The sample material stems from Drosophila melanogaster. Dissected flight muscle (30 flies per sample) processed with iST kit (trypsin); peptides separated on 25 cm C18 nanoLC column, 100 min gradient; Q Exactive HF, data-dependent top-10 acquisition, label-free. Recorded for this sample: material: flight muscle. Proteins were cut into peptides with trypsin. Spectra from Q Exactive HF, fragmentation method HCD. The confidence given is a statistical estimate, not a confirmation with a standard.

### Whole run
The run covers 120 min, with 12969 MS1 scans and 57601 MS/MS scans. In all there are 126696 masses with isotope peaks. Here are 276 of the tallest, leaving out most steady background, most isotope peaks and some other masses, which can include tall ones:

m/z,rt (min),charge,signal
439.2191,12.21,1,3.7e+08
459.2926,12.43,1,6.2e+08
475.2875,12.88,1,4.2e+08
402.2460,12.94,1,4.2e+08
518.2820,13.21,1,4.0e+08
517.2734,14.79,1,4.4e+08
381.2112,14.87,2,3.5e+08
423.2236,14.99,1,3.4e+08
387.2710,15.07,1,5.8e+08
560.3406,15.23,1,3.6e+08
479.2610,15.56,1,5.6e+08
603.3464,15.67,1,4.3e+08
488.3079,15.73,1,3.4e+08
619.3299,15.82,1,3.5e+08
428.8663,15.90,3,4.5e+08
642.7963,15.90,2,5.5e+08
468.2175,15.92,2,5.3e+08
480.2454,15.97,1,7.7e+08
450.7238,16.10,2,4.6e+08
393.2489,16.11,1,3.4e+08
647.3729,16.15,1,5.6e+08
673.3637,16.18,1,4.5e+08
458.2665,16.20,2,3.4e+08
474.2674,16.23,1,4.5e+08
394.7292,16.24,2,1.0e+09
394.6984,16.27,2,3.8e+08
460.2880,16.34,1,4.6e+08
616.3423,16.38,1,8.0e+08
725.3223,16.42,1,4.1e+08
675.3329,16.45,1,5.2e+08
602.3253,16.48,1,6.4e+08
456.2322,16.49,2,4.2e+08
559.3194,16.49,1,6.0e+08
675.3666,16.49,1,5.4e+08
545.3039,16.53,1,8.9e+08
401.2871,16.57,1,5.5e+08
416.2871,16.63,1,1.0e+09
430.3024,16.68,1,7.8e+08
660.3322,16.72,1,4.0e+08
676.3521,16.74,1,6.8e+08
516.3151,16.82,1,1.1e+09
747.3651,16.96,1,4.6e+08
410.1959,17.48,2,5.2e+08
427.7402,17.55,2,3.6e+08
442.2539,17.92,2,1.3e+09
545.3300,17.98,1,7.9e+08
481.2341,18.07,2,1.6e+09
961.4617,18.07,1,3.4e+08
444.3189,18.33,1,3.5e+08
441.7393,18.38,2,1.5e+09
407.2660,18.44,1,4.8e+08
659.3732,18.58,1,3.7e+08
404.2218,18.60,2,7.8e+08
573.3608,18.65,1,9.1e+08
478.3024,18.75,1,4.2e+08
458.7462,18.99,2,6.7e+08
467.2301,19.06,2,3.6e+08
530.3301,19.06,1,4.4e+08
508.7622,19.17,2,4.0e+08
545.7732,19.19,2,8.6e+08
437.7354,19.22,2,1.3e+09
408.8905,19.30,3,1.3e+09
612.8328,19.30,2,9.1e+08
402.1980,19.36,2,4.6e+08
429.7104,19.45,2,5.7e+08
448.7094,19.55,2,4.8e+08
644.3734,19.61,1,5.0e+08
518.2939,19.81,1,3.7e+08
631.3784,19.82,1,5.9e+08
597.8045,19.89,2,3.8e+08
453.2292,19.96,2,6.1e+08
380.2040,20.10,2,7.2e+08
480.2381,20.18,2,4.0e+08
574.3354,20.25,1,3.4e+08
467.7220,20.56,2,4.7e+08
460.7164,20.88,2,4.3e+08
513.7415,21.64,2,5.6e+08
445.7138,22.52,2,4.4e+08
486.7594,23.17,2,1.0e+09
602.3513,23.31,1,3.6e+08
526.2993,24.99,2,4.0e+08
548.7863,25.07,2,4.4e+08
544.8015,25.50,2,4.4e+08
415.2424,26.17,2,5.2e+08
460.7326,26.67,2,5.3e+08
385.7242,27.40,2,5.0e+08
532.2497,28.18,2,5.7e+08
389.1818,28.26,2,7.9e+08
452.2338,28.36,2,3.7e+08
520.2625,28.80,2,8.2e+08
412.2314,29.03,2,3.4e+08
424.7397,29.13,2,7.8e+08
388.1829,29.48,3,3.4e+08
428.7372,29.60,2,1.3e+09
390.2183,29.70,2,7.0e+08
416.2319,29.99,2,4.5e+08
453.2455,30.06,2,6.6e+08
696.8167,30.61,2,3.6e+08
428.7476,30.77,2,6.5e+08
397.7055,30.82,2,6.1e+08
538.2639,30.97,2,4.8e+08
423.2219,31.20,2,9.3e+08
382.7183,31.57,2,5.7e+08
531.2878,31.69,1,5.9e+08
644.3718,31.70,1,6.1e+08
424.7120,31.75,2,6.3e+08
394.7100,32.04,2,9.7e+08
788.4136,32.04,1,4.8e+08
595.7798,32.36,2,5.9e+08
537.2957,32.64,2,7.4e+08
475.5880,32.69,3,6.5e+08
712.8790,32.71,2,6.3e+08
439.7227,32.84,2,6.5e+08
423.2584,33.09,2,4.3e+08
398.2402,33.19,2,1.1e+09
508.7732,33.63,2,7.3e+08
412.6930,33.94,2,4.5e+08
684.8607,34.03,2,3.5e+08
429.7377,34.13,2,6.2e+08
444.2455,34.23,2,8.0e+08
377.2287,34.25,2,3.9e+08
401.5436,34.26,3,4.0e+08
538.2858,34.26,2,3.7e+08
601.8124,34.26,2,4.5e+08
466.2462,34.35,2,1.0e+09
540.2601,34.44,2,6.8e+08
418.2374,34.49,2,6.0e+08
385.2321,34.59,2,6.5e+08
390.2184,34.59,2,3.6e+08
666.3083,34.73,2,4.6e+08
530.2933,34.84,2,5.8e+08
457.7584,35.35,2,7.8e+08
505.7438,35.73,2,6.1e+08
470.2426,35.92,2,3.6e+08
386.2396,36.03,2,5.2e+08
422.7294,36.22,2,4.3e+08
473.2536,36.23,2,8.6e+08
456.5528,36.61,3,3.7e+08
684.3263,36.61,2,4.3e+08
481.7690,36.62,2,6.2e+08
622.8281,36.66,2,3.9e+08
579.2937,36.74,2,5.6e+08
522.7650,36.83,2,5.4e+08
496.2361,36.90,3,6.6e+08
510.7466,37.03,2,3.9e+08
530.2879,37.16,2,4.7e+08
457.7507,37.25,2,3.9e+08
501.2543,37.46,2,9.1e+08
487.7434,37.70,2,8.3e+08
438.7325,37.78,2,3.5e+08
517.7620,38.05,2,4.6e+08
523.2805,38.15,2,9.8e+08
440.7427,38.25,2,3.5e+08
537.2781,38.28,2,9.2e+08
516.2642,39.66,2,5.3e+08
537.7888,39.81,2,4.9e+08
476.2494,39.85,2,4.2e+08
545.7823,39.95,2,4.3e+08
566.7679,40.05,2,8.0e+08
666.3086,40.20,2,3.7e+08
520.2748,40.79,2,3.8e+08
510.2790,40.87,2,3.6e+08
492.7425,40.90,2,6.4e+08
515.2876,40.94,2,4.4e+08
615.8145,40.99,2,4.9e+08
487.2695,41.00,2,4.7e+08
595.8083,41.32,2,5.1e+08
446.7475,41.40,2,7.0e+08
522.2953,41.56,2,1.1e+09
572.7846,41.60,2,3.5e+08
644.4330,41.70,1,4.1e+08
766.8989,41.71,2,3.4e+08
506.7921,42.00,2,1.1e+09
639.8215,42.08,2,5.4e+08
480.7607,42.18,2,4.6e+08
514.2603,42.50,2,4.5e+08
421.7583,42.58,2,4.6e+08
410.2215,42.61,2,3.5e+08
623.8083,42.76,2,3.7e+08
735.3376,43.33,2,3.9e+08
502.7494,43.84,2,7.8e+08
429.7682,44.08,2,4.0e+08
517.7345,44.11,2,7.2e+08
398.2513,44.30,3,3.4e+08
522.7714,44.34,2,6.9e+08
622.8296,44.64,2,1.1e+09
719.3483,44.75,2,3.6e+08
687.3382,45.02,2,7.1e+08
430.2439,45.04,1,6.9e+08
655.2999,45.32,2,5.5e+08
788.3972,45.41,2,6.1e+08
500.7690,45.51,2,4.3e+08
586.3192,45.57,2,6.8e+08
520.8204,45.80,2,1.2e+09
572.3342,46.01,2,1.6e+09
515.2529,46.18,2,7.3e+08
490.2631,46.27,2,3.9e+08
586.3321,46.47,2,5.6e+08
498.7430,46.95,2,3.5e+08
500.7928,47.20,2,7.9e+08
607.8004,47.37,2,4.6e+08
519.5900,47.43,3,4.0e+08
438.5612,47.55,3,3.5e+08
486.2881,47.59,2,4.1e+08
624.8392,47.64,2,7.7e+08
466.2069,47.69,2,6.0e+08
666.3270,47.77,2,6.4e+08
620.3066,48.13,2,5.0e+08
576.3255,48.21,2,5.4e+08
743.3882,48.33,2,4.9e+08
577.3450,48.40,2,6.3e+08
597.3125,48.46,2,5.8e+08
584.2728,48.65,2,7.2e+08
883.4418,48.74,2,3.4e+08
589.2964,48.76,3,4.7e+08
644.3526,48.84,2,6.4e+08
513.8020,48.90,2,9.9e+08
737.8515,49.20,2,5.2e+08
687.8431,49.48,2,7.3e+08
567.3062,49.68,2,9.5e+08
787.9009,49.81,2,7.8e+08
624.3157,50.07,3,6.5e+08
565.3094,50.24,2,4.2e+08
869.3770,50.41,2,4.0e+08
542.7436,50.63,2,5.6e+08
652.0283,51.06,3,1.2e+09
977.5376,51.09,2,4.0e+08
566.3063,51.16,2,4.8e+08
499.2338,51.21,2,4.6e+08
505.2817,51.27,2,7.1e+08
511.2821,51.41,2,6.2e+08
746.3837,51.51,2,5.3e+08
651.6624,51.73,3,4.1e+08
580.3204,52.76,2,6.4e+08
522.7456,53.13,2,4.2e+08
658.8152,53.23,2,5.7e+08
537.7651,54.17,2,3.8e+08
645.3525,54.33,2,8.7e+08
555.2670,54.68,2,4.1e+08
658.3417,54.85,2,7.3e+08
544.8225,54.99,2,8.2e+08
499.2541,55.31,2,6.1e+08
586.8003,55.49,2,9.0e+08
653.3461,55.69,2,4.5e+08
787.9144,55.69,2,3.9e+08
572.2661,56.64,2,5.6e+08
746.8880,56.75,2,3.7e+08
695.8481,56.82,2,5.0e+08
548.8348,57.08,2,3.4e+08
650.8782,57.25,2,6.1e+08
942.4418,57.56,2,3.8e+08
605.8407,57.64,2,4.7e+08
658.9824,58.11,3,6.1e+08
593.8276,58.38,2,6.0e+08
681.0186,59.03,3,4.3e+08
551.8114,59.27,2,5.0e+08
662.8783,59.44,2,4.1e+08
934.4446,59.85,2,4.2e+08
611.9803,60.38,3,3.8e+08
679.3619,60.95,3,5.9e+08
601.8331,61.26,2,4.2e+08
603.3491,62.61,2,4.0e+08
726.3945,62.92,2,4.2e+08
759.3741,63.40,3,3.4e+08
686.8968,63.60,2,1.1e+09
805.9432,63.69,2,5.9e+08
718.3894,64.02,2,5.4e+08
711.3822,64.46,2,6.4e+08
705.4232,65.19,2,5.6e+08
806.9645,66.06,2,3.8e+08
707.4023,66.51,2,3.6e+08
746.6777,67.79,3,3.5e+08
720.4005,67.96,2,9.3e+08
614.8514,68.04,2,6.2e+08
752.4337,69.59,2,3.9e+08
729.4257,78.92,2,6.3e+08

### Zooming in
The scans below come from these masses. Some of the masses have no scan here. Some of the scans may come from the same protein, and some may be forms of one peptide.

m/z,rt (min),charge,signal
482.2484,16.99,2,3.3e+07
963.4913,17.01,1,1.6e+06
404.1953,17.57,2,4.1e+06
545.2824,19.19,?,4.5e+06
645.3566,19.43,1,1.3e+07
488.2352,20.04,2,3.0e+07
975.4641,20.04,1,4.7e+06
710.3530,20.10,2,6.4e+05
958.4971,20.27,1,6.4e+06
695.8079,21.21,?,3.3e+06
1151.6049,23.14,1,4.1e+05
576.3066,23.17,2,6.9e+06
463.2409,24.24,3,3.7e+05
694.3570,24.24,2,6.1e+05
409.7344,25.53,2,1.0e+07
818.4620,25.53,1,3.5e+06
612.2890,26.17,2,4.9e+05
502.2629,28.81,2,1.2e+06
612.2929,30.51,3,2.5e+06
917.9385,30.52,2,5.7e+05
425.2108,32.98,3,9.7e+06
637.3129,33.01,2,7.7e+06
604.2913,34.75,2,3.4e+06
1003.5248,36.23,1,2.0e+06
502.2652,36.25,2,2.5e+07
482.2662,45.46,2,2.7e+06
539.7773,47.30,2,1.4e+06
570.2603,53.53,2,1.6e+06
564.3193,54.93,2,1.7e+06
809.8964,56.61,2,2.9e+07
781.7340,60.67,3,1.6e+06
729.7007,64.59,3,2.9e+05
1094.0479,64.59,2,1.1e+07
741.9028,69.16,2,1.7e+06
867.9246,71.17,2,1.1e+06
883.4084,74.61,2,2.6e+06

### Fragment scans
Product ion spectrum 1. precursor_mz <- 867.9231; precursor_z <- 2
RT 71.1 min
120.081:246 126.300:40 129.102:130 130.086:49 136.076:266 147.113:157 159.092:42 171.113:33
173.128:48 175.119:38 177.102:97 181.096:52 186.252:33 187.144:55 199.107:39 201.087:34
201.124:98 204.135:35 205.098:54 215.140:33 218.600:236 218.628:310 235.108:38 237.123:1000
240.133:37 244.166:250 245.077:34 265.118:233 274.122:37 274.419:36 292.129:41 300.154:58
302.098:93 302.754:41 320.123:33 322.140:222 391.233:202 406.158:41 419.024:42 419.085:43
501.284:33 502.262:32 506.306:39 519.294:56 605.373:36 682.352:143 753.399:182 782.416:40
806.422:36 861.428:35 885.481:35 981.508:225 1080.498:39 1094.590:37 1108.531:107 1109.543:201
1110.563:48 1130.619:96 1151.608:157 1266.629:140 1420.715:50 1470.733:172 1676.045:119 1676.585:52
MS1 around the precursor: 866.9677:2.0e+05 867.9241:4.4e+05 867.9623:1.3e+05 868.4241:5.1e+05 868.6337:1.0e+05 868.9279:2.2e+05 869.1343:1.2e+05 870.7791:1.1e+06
Matched peaks:
147.113 y1
244.166 y2
391.233 y3
519.294 y4
682.352 y5
753.399 y6
981.508 y8
1094.590 y9
1151.608 y10
1266.629 y11
1470.733 y13
265.118 b2
322.140 b3
129.102 y1-H2O
130.086 y1-NH3
501.284 y4-H2O
502.262 y4-NH3
237.123 a2
171.113 int(GL)
177.102 int(GF-CO)
205.098 int(GF)
235.108 int(AY)
292.129 int(YQ)
300.154 int(DLA)
320.123 int(GFD)
120.081 imm. F
136.076 imm. Y
Best match: TYGFDGLDLAYQFPK (confidence 99%)

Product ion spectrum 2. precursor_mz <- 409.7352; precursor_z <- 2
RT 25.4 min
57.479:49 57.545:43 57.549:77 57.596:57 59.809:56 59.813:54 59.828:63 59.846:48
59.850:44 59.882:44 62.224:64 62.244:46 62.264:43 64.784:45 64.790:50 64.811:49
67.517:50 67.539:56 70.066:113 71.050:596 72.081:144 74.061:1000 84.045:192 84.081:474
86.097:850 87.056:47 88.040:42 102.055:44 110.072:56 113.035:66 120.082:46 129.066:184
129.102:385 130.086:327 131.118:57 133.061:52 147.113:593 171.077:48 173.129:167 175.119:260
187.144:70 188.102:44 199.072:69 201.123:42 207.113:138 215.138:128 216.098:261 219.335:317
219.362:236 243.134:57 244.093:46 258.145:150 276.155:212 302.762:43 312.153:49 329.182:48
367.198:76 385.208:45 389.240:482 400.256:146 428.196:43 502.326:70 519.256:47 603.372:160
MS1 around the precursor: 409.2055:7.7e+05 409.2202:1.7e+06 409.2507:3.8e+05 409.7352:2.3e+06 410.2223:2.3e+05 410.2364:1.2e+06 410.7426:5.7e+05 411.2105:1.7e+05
Matched peaks:
147.113 y1
276.155 y2
389.240 y3
502.326 y4
603.372 y5
216.098 b2
129.102 y1-H2O
130.086 y1-NH3
258.145 y2-H2O
199.072 b2-NH3
74.061 a1
188.102 a2
187.144 int(TI-CO)
215.138 int(TI)
243.134 int(LE)
329.182 int(NTI)
84.045 imm. E-H2O
84.081 imm. K-NH3
86.097 imm. L/I
87.056 imm. N
102.055 imm. E
Best match: TNTILEK (confidence 98%)

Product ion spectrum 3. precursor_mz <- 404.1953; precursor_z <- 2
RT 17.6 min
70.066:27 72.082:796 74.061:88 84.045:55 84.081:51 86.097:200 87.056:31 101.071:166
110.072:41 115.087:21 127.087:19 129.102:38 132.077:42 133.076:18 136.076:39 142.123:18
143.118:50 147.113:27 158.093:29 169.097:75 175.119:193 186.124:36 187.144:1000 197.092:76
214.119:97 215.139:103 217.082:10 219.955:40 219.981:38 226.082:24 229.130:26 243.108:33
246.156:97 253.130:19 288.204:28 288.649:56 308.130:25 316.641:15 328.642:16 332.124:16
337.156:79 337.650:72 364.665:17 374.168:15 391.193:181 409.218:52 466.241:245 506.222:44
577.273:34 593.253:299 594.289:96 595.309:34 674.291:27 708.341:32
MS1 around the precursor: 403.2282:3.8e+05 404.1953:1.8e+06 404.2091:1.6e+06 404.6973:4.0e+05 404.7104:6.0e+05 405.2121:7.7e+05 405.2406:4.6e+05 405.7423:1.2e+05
Matched peaks:
175.119 y1
391.193 y3
506.222 y4
593.253 y5
215.139 b2
158.093 y1-NH3
374.168 y3-NH3
74.061 a1
187.144 a2
217.082 int(SE)
84.045 imm. E-H2O
86.097 imm. L/I
Best match: TLSDSER (confidence 95%)

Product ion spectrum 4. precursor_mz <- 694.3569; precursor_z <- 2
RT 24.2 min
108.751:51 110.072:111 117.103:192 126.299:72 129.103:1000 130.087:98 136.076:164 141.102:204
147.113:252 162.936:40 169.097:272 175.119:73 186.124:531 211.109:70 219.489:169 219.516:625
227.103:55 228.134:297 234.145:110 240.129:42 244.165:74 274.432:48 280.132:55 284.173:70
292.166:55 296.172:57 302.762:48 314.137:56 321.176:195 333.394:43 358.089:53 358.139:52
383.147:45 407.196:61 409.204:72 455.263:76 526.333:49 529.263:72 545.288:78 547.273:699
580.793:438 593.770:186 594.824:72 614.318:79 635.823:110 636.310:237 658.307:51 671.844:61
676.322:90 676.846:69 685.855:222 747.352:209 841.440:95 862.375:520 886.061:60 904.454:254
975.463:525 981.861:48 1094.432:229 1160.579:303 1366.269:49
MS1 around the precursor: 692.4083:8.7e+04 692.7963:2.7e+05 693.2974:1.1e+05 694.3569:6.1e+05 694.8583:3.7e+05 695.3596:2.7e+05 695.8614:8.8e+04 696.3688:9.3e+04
Matched peaks:
147.113 y1
234.145 y2
321.176 y3
547.273 y5
747.352 y7
862.375 y8
975.463 y9
1160.579 y10
580.793 y10^2+
228.134 b2
526.333 b4
841.440 b7
129.103 y1-H2O
130.087 y1-NH3
529.263 y5-H2O
658.307 y6-H2O
635.823 y11-H2O^2+
636.310 y11-NH3^2+
211.109 b2-NH3
227.103 int(EP)
314.137 int(PES)
Best match: VQK(cam)LDAEPESSK (confidence 90%)

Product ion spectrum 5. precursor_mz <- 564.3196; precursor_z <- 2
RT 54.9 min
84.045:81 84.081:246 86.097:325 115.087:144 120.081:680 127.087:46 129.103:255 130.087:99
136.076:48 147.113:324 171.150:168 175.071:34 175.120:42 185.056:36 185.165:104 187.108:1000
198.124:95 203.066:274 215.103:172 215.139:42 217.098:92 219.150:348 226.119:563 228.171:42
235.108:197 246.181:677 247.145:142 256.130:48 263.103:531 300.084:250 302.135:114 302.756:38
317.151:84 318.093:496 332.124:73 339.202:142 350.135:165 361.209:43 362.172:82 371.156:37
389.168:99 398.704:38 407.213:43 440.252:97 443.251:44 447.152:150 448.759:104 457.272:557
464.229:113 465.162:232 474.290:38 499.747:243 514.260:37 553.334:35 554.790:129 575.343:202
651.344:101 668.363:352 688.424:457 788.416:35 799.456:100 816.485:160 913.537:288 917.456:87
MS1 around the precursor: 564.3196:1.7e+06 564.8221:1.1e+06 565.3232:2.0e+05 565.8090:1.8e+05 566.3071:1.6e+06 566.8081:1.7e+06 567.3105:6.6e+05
Matched peaks:
147.113 y1
246.181 y2
361.209 y3
474.290 y4
575.343 y5
688.424 y6
816.485 y7
913.537 y8
457.272 y8^2+
215.103 b2
129.103 y1-H2O
130.087 y1-NH3
228.171 y2-H2O
799.456 y7-NH3
448.759 y8-NH3^2+
187.108 a2
339.202 int(PQL)
440.252 int(PQLT)
443.251 int(LTLD)
553.334 int(PQLTL)
668.363 int(PQLTLD)
84.045 imm. Q-NH3
84.081 imm. K-NH3
86.097 imm. L/I
Best match: DVPQLTLDVK (confidence 99%)

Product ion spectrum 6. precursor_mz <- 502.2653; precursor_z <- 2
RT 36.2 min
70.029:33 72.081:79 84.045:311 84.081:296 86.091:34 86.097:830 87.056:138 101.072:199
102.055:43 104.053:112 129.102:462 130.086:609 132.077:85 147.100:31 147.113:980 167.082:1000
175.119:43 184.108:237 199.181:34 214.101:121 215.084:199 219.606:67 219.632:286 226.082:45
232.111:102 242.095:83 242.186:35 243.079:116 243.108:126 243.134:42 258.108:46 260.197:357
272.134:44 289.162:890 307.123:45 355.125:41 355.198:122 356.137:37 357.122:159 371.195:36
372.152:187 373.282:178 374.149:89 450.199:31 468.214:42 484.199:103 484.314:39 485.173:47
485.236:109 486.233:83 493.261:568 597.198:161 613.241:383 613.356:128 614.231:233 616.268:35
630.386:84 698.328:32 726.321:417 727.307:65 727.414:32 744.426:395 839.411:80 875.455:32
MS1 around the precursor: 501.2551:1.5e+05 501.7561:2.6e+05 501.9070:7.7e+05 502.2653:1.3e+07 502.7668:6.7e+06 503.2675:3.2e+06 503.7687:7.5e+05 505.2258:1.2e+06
Matched peaks:
147.113 y1
260.197 y2
373.282 y3
630.386 y5
744.426 y6
374.149 b3
129.102 y1-H2O
130.086 y1-NH3
242.186 y2-H2O
484.314 y4-H2O
613.356 y5-NH3
242.095 b2-H2O
243.079 b2-NH3
356.137 b3-H2O
357.122 b3-NH3
484.199 b4-H2O
613.241 b5-H2O
726.321 b6-H2O
727.307 b6-NH3
839.411 b7-H2O
101.072 a1
232.111 a2
493.261 precursor-H2O^2+
243.108 int(NQ)
243.134 int(EL)
258.108 int(QE)
371.195 int(QEL)
372.152 int(NQE)
485.236 int(NQEL)
84.045 imm. E-H2O
84.081 imm. K-NH3
86.097 imm. L/I
87.056 imm. N
102.055 imm. E
104.053 imm. M
Best match: QMNQELIK (confidence 99%)

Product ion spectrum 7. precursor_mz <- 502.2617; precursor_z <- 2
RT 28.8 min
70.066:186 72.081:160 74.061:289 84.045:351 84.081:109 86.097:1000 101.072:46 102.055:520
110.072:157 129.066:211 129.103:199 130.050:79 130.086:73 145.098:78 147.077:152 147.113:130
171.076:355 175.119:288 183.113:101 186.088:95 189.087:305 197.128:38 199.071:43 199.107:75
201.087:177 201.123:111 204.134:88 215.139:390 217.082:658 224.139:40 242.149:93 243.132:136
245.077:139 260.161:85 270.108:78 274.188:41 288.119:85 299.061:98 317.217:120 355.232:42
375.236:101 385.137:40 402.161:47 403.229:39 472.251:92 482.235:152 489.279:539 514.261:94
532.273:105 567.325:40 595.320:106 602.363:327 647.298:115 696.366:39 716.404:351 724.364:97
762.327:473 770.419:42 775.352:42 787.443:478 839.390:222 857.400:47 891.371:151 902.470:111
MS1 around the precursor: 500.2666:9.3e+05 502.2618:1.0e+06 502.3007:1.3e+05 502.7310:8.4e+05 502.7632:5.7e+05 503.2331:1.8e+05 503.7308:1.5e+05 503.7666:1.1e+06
Matched peaks:
175.119 y1
274.188 y2
375.236 y3
489.279 y4
602.363 y5
716.404 y6
787.443 y7
902.470 y8
217.082 b2
288.119 b3
402.161 b4
472.251 y4-NH3
770.419 y7-NH3
199.071 b2-H2O
270.108 b3-H2O
385.137 b4-NH3
74.061 a1
189.087 a2
183.113 int(TV-H2O)
186.088 int(AN)
201.123 int(TV)
72.081 imm. V
86.097 imm. L/I
Best match: TDANINTVR (confidence 99%)
Likely interfering peptide: LEDDEVER (2+), giving b2 243.132, y3 403.229, y4 532.273, y5 647.298, y6 762.327, y7 891.371

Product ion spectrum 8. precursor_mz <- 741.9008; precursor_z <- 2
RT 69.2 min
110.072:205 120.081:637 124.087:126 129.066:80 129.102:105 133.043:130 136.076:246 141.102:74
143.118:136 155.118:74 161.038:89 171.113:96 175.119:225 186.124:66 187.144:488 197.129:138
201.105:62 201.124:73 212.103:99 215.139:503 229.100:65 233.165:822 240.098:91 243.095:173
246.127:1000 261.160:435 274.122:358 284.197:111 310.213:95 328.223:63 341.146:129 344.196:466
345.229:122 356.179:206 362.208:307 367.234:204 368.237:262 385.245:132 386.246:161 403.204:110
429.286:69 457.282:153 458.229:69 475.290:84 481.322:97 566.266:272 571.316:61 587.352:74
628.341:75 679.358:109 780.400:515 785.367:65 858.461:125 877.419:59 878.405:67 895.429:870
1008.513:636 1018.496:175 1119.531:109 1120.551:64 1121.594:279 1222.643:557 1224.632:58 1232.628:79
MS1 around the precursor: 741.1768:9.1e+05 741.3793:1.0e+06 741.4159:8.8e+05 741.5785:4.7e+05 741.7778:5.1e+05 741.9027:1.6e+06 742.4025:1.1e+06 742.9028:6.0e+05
Matched peaks:
175.119 y1
403.204 y3
566.266 y4
679.358 y5
780.400 y6
895.429 y7
1008.513 y8
1121.594 y9
1222.643 y10
261.160 b2
362.208 b3
475.290 b4
877.419 y7-H2O
878.405 y7-NH3
344.196 b3-H2O
457.282 b4-H2O
233.165 a2
187.144 int(IT-CO)
197.129 int(IT-H2O)
215.139 int(IT)
310.213 int(ITL-H2O)
328.223 int(ITL)
120.081 imm. F
136.076 imm. Y
Best match: FITLIDTLYNNR (confidence 99%)

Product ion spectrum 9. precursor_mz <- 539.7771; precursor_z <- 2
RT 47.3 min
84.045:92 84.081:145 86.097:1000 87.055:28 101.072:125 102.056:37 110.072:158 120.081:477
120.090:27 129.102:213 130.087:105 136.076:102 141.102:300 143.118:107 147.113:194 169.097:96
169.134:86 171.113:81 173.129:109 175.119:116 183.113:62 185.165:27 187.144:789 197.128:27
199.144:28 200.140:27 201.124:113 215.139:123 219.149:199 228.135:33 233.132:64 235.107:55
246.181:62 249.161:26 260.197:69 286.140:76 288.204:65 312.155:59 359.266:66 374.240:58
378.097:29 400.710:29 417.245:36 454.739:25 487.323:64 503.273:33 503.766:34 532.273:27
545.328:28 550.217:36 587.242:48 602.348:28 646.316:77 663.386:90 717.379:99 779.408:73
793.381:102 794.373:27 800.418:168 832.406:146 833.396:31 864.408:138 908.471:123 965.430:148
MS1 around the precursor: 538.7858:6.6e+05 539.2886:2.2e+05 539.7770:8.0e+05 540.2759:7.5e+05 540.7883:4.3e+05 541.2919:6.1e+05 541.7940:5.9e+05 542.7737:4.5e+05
Matched peaks:
147.113 y1
260.197 y2
374.240 y3
487.323 y4
602.348 y5
717.379 y6
864.408 y7
215.139 b2
129.102 y1-H2O
130.087 y1-NH3
800.418 y7-CH4SO
197.128 b2-H2O
187.144 a2
378.097 int(M(ox)DD)
84.081 imm. K-NH3
86.097 imm. L/I
87.055 imm. N
Best match: TLM(ox)DDLNIK (confidence 99%)

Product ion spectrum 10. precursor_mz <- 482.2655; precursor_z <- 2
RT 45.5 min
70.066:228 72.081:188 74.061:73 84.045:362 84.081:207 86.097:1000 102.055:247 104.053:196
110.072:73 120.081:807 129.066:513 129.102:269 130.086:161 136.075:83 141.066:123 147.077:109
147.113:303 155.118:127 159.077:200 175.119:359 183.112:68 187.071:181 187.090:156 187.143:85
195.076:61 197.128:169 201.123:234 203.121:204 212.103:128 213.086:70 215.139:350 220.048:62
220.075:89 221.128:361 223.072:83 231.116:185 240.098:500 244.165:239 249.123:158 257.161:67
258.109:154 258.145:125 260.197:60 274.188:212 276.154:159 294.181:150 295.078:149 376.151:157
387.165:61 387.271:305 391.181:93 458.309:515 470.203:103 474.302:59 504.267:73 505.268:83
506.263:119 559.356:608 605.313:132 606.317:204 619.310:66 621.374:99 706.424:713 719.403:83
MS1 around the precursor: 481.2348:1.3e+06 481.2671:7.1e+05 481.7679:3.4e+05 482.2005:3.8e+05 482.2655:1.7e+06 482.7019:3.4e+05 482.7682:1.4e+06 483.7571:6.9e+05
Matched peaks:
175.119 y1
274.188 y2
387.271 y3
458.309 y4
559.356 y5
706.424 y6
258.109 b2
257.161 y2-NH3
240.098 b2-H2O
387.165 b3-H2O
102.055 a1
221.128 int(FT-CO)
249.123 int(FT)
72.081 imm. V
74.061 imm. T
84.045 imm. E-H2O
86.097 imm. L/I
120.081 imm. F
Best match: EQFTALVR (confidence 99%)

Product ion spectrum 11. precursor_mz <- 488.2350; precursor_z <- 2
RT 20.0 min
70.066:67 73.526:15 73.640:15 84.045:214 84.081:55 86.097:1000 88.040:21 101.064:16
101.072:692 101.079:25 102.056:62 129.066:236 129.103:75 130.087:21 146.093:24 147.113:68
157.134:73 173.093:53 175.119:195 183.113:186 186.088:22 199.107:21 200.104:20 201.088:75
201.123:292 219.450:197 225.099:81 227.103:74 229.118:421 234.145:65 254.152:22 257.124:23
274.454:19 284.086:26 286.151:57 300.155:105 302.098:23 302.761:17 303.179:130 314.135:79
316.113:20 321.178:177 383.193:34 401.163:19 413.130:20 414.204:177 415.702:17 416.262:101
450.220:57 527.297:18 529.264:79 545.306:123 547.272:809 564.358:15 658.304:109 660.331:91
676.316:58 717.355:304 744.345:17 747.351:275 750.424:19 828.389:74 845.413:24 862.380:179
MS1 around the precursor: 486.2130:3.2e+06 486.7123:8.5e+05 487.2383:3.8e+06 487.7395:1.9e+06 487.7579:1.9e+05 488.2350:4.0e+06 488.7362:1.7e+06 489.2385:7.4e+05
Against scan 4, this peptide measures about 412.24 Da lighter. Recurring here: that scan's y1, y2, y3, y5, y7 and y8.
Matched peaks:
147.113 y1
234.145 y2
321.178 y3
450.220 y4
547.272 y5
676.316 y6
747.351 y7
862.380 y8
229.118 b2
300.155 b3
129.103 y1-H2O
130.087 y1-NH3
529.264 y5-H2O
658.304 y6-H2O
201.123 a2
173.093 int(AE-CO)
199.107 int(EP-CO)
201.088 int(AE)
227.103 int(EP)
314.135 int(PES)
316.113 int(DAE)
70.066 imm. P
84.045 imm. E-H2O
84.081 imm. K-NH3
86.097 imm. L/I
88.040 imm. D
102.056 imm. E
Best match: LDAEPESSK (confidence 99%)
Likely interfering peptide: GAQGDELQR (2+), giving b2 129.066, y1 175.119, b3 257.124, y2 303.179, y3 416.262, y4 545.306, y5 660.331, y6 717.355, y7 845.413

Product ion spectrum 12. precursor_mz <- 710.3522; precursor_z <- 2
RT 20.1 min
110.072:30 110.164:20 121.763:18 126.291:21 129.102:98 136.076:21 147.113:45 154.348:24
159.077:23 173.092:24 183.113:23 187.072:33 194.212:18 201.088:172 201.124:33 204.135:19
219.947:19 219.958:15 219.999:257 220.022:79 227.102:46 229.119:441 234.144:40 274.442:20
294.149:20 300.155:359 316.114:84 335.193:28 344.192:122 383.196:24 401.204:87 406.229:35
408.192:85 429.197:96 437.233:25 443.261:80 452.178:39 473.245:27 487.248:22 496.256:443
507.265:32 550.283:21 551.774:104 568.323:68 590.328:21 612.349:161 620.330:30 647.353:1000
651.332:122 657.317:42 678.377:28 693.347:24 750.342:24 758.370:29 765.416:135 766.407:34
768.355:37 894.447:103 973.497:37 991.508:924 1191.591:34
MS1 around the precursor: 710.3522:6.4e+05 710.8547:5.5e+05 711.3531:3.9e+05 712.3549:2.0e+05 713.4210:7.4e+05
Against scan 11, the neutral mass is about 444.23 Da heavier. Shared peaks include scan 11's b2, b3, y1 and y2. Shifted by that mass: that scan's y3 to 765.416 (y7 here), y4 to 894.447 (y8 here), y5 to 991.508 (y9 here), y7 to 1191.591 (y11 here).
Matched peaks:
147.113 y1
234.144 y2
335.193 y3
406.229 y4
678.377 y6
765.416 y7
894.447 y8
991.508 y9
496.256 y9^2+
1191.591 y11
229.119 b2
300.155 b3
429.197 b4
129.102 y1-H2O
973.497 y9-H2O
487.248 y9-H2O^2+
551.774 y10-H2O^2+
201.124 a2
401.204 a4
159.077 int(DA-CO)
173.092 int(AT)
187.072 int(DA)
201.088 int(AE)
227.102 int(EP)
316.114 int(DAE)
344.192 int(SK(cam)A)
657.317 int(PESSK(cam)A)
Best match: LDAEPESSK(cam)ATSK (confidence 75%)

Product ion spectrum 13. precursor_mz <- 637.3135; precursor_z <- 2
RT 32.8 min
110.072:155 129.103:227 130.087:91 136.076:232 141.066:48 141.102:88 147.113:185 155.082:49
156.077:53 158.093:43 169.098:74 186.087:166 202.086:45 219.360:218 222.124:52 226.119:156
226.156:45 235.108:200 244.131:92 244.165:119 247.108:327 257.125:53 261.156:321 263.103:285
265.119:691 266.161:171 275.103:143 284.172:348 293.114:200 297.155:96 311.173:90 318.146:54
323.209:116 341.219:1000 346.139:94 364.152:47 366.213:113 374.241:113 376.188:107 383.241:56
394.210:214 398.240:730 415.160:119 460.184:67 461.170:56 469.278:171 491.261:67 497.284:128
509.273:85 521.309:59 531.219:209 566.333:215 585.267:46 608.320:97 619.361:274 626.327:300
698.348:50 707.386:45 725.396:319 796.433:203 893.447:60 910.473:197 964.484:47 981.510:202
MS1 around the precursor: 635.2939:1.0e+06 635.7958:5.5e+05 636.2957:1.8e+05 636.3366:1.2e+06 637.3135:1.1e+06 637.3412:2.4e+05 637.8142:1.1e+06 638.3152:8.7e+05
Matched peaks:
147.113 y1
284.172 y2
383.241 y3
497.284 y4
626.327 y5
725.396 y6
796.433 y7
910.473 y8
981.510 y9
491.261 y9^2+
293.114 b2
364.152 b3
129.103 y1-H2O
130.087 y1-NH3
266.161 y2-H2O
366.213 y3-NH3
608.320 y5-H2O
707.386 y6-H2O
893.447 y8-NH3
964.484 y9-NH3
275.103 b2-H2O
346.139 b3-H2O
460.184 b4-H2O
461.170 b4-NH3
531.219 b5-H2O
265.119 a2
158.093 int(AN-CO)
186.087 int(AN)
235.108 int(YA)
257.125 int(ANA)
110.072 imm. H
136.076 imm. Y
Best match: EYANAVENVHK (confidence 99%)

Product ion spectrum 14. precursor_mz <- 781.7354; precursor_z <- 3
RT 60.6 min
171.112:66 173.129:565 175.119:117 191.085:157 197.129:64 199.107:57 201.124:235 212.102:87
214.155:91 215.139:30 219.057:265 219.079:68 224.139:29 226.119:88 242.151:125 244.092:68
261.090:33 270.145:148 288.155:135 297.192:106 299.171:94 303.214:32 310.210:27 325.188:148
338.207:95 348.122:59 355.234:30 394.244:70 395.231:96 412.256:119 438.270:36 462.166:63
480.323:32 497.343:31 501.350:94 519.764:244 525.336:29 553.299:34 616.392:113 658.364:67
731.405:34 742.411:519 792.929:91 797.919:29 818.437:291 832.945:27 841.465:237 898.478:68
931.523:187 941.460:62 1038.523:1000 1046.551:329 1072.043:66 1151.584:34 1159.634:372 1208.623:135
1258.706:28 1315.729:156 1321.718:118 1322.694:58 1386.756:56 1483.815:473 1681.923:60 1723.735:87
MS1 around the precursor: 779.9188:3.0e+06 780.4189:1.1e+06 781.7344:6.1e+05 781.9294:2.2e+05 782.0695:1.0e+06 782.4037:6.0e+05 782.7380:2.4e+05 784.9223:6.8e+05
Matched peaks:
175.119 y1
303.214 y2
501.350 y4
731.405 y6
818.437 y7
931.523 y8
1046.551 y9
1159.634 y10
1258.706 y11
1315.729 y12
658.364 y12^2+
1386.756 y13
1483.815 y14
742.411 y14^2+
792.929 y15^2+
1681.923 y16
841.465 y16^2+
898.478 y17^2+
1072.043 y20^2+
201.124 b2
288.155 b3
832.945 y16-NH3^2+
270.145 b3-H2O
173.129 a2
171.112 int(PT-CO)
191.085 int(SM-CO)
199.107 int(PT)
212.102 int(NP)
219.079 int(SM)
226.119 int(PAG)
244.092 int(EN)
261.090 int(ME)
325.188 int(PAGV)
348.122 int(SME)
438.270 int(PAGVI)
462.166 int(SMEN)
553.299 int(PAGVID)
Best match: TVSMENPTPAGVIDISDDVVKR (confidence 99%)
Likely interfering peptide: QLLGLPPLDESQPR (2+), giving b2 242.151, b3 355.234, b4 412.256, b5 525.336, y9 1038.523, y11 1208.623, y12 1321.718

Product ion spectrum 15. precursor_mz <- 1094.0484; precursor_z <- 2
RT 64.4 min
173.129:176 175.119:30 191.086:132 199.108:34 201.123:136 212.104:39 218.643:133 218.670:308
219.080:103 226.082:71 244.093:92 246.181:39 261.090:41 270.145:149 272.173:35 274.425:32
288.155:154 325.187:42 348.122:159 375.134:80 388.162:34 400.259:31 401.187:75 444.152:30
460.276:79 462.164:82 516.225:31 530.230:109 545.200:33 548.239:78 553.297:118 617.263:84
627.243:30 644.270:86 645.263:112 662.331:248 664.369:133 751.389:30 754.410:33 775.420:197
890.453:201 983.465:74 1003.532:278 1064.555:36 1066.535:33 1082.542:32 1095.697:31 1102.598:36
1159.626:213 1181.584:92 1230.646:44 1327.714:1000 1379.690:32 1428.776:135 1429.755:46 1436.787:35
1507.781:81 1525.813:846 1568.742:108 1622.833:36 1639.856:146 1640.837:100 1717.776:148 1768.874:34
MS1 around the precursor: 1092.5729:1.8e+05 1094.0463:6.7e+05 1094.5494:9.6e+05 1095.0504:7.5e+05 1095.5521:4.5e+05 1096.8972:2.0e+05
Relative to scan 14, the neutral mass is about 156.10 Da lighter. Shared peaks include that scan's b2 and b3. Shifted by that mass: scan 14's y7 to 662.331 (y6 here), y8 to 775.420 (y7 here), y9 to 890.453 (y8 here), y10 to 1003.532 (y9 here), y11 to 1102.598 (y10 here).
Matched peaks:
246.181 y2
460.276 y4
662.331 y6
775.420 y7
890.453 y8
1003.532 y9
1102.598 y10
1159.626 y11
1230.646 y12
1327.714 y13
664.369 y13^2+
1428.776 y14
1525.813 y15
1639.856 y16
1768.874 y17
201.123 b2
288.155 b3
548.239 b5
1507.781 y15-H2O
754.410 y15-H2O^2+
1622.833 y16-NH3
270.145 b3-H2O
401.187 b4-H2O
530.230 b5-H2O
644.270 b6-H2O
645.263 b6-NH3
173.129 a2
191.086 int(SM-CO)
199.108 int(PT)
212.104 int(NP)
219.080 int(SM)
226.082 int(EN-H2O)
244.093 int(EN)
261.090 int(ME)
325.187 int(PAGV)
348.122 int(SME)
375.134 int(MEN)
462.164 int(SMEN)
553.297 int(PAGVID)
Best match: TVSMENPTPAGVIDISDDVVK (confidence 99%)

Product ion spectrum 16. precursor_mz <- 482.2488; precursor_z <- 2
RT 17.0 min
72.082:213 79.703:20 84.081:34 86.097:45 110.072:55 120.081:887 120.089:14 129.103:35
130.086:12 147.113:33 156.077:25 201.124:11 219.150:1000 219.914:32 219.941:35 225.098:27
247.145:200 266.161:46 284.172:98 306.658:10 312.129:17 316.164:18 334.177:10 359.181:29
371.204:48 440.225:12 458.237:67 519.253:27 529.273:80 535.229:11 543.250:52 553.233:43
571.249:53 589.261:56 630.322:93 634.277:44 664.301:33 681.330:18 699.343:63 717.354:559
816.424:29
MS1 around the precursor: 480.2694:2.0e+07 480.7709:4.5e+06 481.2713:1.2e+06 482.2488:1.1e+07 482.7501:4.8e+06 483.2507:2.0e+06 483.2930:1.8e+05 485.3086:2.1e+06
Matched peaks:
147.113 y1
284.172 y2
371.204 y3
458.237 y4
529.273 y5
630.322 y6
717.354 y7
359.181 y7^2+
816.424 y8
247.145 b2
334.177 b3
129.103 y1-H2O
130.086 y1-NH3
266.161 y2-H2O
440.225 y4-H2O
306.658 y6-H2O^2+
699.343 y7-H2O
316.164 b3-H2O
219.150 a2
225.098 int(SH)
312.129 int(SSH)
72.082 imm. V
84.081 imm. K-NH3
110.072 imm. H
120.081 imm. F
Best match: FVSTASSHK (confidence 99%)

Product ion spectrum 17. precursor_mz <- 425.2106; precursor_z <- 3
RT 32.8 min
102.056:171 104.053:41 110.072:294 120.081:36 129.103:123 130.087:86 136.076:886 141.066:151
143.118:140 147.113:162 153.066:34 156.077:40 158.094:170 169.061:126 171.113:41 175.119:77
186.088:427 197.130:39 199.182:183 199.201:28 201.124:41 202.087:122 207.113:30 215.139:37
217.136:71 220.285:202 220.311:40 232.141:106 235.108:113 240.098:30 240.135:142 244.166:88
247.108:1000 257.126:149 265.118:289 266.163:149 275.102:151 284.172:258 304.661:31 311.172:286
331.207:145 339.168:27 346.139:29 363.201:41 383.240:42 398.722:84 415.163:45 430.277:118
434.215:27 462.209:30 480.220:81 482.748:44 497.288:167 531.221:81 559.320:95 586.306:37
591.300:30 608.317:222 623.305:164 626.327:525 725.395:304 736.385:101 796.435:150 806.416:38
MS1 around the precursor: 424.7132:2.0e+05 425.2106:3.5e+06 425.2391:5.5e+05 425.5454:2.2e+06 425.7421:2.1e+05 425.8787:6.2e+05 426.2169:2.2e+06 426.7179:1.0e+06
Same neutral mass as scan 13, at another charge and at about the same time. Shared peaks include that scan's y1, y2, y3, y4, y5, y6 and y7.
Matched peaks:
147.113 y1
284.172 y2
383.240 y3
497.288 y4
626.327 y5
725.395 y6
363.201 y6^2+
796.435 y7
398.722 y7^2+
129.103 y1-H2O
130.087 y1-NH3
266.163 y2-H2O
608.317 y5-H2O
304.661 y5-H2O^2+
482.748 y9-NH3^2+
275.102 b2-H2O
346.139 b3-H2O
531.221 b5-H2O
102.056 a1
265.118 a2
143.118 int(AV-CO)
158.094 int(AN-CO)
171.113 int(AV)
186.088 int(AN)
207.113 int(YA-CO)
235.108 int(YA)
257.126 int(ANA)
480.220 int(ENVH)
110.072 imm. H
136.076 imm. Y
Best match: EYANAVENVHK (confidence 99%)

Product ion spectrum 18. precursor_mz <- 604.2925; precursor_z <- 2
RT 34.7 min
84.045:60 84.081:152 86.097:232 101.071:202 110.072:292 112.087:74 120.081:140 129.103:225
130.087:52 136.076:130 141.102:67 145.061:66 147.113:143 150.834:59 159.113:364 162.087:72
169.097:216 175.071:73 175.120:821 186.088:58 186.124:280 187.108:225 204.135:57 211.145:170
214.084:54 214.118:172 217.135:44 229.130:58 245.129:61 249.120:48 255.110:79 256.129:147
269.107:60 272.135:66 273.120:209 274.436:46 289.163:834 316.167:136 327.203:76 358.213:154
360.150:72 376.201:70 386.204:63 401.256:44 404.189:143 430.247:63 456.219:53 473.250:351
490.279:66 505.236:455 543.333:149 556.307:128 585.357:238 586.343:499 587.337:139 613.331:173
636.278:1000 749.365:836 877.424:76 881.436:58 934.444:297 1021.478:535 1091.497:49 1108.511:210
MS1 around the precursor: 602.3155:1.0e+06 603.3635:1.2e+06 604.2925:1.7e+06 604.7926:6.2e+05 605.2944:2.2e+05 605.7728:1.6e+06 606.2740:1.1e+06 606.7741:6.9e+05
Matched peaks:
175.120 y1
289.163 y2
404.189 y3
505.236 y4
636.278 y5
749.365 y6
877.424 y7
934.444 y8
1021.478 y9
1108.511 y10
187.108 b2
272.135 y2-NH3
169.097 b2-H2O
256.129 b3-H2O
159.113 a2
145.061 int(SG)
175.071 int(SS)
186.088 int(GQ)
255.110 int(SGQ-H2O)
273.120 int(SGQ)
360.150 int(SSGQ)
386.204 int(SGQL)
84.045 imm. Q-NH3
86.097 imm. L/I
101.071 imm. Q
112.087 imm. R-NH3
Best match: VSSGQLMTDNR (confidence 99%)

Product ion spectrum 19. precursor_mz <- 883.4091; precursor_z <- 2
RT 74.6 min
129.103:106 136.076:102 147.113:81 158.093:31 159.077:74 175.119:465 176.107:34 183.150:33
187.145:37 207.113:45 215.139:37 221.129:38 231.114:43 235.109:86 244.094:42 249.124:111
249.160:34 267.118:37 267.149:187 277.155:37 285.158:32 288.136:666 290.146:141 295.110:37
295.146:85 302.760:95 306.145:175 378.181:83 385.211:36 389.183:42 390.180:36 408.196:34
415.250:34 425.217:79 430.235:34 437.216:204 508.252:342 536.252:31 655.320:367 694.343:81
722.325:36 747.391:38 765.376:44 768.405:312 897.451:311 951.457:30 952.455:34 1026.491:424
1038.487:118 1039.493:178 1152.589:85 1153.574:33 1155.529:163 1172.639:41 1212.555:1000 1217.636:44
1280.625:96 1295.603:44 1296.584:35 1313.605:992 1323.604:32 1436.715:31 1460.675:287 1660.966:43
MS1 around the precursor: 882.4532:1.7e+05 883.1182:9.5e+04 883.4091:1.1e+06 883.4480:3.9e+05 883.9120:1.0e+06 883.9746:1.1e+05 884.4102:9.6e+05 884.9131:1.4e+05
Matched peaks:
175.119 y1
290.146 y2
437.216 y3
508.252 y4
655.320 y5
768.405 y6
897.451 y7
1026.491 y8
1155.529 y9
1212.555 y10
1313.605 y11
1460.675 y12
159.077 b2
306.145 b3
158.093 y1-NH3
1295.603 y11-H2O
1296.584 y11-NH3
288.136 b3-H2O
536.252 b5-H2O
207.113 int(SF-CO)
221.129 int(FT-CO)
231.114 int(FT-H2O)
235.109 int(SF)
249.124 int(FT)
267.149 int(FF-CO)
295.146 int(FF)
Best match: ASFFTGEEELFAFDR (confidence 99%)

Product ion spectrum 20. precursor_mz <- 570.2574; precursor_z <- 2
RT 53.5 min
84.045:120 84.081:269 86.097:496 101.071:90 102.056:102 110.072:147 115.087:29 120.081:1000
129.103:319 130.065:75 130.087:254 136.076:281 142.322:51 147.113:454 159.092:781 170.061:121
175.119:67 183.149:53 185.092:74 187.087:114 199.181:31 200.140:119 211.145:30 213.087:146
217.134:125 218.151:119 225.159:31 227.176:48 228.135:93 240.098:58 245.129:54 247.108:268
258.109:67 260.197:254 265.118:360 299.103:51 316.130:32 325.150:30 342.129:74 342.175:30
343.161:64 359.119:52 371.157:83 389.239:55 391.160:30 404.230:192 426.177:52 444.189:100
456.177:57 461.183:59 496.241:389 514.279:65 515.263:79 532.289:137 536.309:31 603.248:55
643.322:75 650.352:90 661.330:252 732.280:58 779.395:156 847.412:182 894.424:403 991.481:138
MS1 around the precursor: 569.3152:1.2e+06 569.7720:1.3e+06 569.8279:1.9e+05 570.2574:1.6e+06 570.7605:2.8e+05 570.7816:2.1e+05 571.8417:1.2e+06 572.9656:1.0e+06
Matched peaks:
147.113 y1
218.151 y2
404.230 y3
532.289 y4
661.330 y5
847.412 y6
129.103 y1-H2O
130.087 y1-NH3
200.140 y2-H2O
514.279 y4-H2O
515.263 y4-NH3
643.322 y5-H2O
461.183 b3-H2O
102.056 a1
265.118 a2
426.177 int(WEQ-H2O)
444.189 int(WEQ)
84.045 imm. E-H2O
84.081 imm. K-NH3
101.071 imm. Q
136.076 imm. Y
159.092 imm. W
Best match: EYWEQWAK (confidence 90%)
Likely interfering peptide: FPDENFELK (2+), giving b2 245.129, y2 260.197, y3 389.239, y4 536.309, y5 650.352, y6 779.395, y7 894.424, y8 991.481

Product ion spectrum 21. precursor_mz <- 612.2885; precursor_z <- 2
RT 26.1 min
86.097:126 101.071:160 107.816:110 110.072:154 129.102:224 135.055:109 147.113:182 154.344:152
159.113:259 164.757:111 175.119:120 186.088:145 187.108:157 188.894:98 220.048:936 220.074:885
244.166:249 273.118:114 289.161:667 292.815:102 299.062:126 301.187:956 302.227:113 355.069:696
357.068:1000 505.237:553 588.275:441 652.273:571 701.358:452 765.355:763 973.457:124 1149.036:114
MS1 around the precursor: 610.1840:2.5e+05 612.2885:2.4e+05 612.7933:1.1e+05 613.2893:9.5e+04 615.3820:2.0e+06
Compared with scan 18, the neutral mass is about 15.99 Da heavier. Recurring here: that scan's b2, y1, y2 and y4. Shifted by that mass: scan 18's y5 to 652.273, y6 to 765.355.
Matched peaks:
175.119 y1
289.161 y2
505.237 y4
652.273 y5
765.355 y6
187.108 b2
588.275 y5-CH4SO
701.358 y6-CH4SO
159.113 a2
273.118 int(SGQ)
86.097 imm. L/I
101.071 imm. Q
Best match: VSSGQLM(ox)TDNR (confidence 99%)

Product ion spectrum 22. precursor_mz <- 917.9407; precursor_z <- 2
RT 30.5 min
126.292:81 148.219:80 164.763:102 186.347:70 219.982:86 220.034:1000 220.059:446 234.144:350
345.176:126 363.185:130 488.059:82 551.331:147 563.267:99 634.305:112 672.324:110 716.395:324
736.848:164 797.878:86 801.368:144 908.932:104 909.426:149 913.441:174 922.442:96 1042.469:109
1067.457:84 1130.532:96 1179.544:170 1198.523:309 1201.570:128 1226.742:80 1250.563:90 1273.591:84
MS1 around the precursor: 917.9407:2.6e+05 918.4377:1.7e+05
Matched peaks:
234.144 y2
363.185 y3
563.267 y5
634.305 y6
913.441 y9
1042.469 y10
1179.544 y11
1250.563 y12
922.442 b9
1130.532 b11
1201.570 b12
672.324 b14^2+
736.848 b15^2+
801.368 b16^2+
345.176 y3-H2O
908.932 precursor-H2O^2+
909.426 precursor-NH3^2+
Best match: AGISQQAHEHAAAAEESK (confidence 99%)

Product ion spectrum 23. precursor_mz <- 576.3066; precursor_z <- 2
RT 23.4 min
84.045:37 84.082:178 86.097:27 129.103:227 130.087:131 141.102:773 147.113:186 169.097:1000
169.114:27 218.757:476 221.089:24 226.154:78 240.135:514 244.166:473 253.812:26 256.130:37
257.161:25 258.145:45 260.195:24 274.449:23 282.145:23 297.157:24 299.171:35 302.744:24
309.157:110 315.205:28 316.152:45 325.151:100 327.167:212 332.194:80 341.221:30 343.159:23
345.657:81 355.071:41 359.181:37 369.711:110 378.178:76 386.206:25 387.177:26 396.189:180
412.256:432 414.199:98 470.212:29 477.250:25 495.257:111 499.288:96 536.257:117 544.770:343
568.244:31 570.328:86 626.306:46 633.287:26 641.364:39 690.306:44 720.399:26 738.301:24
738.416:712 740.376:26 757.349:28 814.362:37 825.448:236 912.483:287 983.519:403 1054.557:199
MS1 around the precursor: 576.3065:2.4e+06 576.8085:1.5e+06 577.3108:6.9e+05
Matched peaks:
147.113 y1
244.166 y2
315.205 y3
412.256 y4
499.288 y5
570.328 y6
641.364 y7
738.416 y8
369.711 y8^2+
825.448 y9
912.483 y10
983.519 y11
1054.557 y12
169.097 b2
240.135 b3
327.167 b4
414.199 b5
129.103 y1-H2O
130.087 y1-NH3
226.154 y2-H2O
720.399 y8-H2O
309.157 b4-H2O
396.189 b5-H2O
141.102 a2
299.171 a4
386.206 a5
256.130 int(SPA)
495.257 int(PAASPA)
84.082 imm. K-NH3
Best match: PAASSPAASPAPK (confidence 99%)

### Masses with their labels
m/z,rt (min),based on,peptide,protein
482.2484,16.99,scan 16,FVSTASSHK,Chchd3
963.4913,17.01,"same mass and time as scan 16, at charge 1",FVSTASSHK,Chchd3
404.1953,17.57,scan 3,TLSDSER,LD23856p (Q7K4T8)
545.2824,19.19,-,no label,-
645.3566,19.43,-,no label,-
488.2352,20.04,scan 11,LDAEPESSK,Chchd3
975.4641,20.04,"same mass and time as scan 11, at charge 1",LDAEPESSK,Chchd3
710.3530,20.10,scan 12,LDAEPESSK(cam)ATSK (uncertain),"Chchd3, if the peptide is right"
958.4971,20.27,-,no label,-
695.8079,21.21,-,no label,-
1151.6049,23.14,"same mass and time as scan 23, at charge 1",PAASSPAASPAPK,Chchd3
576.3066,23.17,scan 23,PAASSPAASPAPK,Chchd3
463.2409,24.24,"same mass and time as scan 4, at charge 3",VQK(cam)LDAEPESSK,Chchd3
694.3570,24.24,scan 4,VQK(cam)LDAEPESSK,Chchd3
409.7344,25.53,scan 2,TNTILEK,Chchd3
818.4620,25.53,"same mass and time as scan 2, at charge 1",TNTILEK,Chchd3
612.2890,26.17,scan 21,VSSGQLM(ox)TDNR,LD23856p (Q7K4T8)
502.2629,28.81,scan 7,TDANINTVR,Spase22-23
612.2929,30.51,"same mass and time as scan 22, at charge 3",AGISQQAHEHAAAAEESK,Chchd3
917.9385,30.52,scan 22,AGISQQAHEHAAAAEESK,Chchd3
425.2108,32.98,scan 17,EYANAVENVHK,Chchd3
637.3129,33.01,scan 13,EYANAVENVHK,Chchd3
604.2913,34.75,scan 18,VSSGQLMTDNR,LD23856p (Q7K4T8)
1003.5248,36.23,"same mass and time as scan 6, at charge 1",QMNQELIK,Chchd3
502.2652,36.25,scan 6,QMNQELIK,Chchd3
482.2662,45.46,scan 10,EQFTALVR,Idgf2
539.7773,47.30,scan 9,TLM(ox)DDLNIK,LD23856p (Q7K4T8)
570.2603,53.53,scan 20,EYWEQWAK,LD23856p (Q7K4T8)
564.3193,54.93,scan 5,DVPQLTLDVK,LD23856p (Q7K4T8)
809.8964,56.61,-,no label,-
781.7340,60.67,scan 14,TVSMENPTPAGVIDISDDVVKR,Chchd3
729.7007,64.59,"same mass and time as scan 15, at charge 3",TVSMENPTPAGVIDISDDVVK,Chchd3
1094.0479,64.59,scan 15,TVSMENPTPAGVIDISDDVVK,Chchd3
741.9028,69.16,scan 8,FITLIDTLYNNR,LD23856p (Q7K4T8)
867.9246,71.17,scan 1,TYGFDGLDLAYQFPK,Idgf2
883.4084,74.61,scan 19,ASFFTGEEELFAFDR,LD23856p (Q7K4T8)

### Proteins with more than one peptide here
- Scans 1 and 10: 2 peptides of Chitinase-like protein Idgf2 (Idgf2, Q9V3D4). These scans cover residues 141-155 and 191-198 of its 440 residues.
- Scans 2, 4, 6, 11, 13, 14, 15, 16, 17, 22 and 23: 10 peptides of D.melanogaster coding region cloned by GAL4 enhancer trap line (Chchd3, Q24269). These scans cover residues 13-34, 37-54, 67-79, 106-113, 132-149, 151-159 and 200-211 of its 223 residues. Scan 12 may belong here too.
- Scans 3, 5, 8, 9, 18, 19, 20 and 21: 7 peptides of LD23856p (FBgn 33734, Q7K4T8). These scans cover residues 40-50, 355-364, 370-381, 404-419, 423-437 and 449-456 of its 458 residues.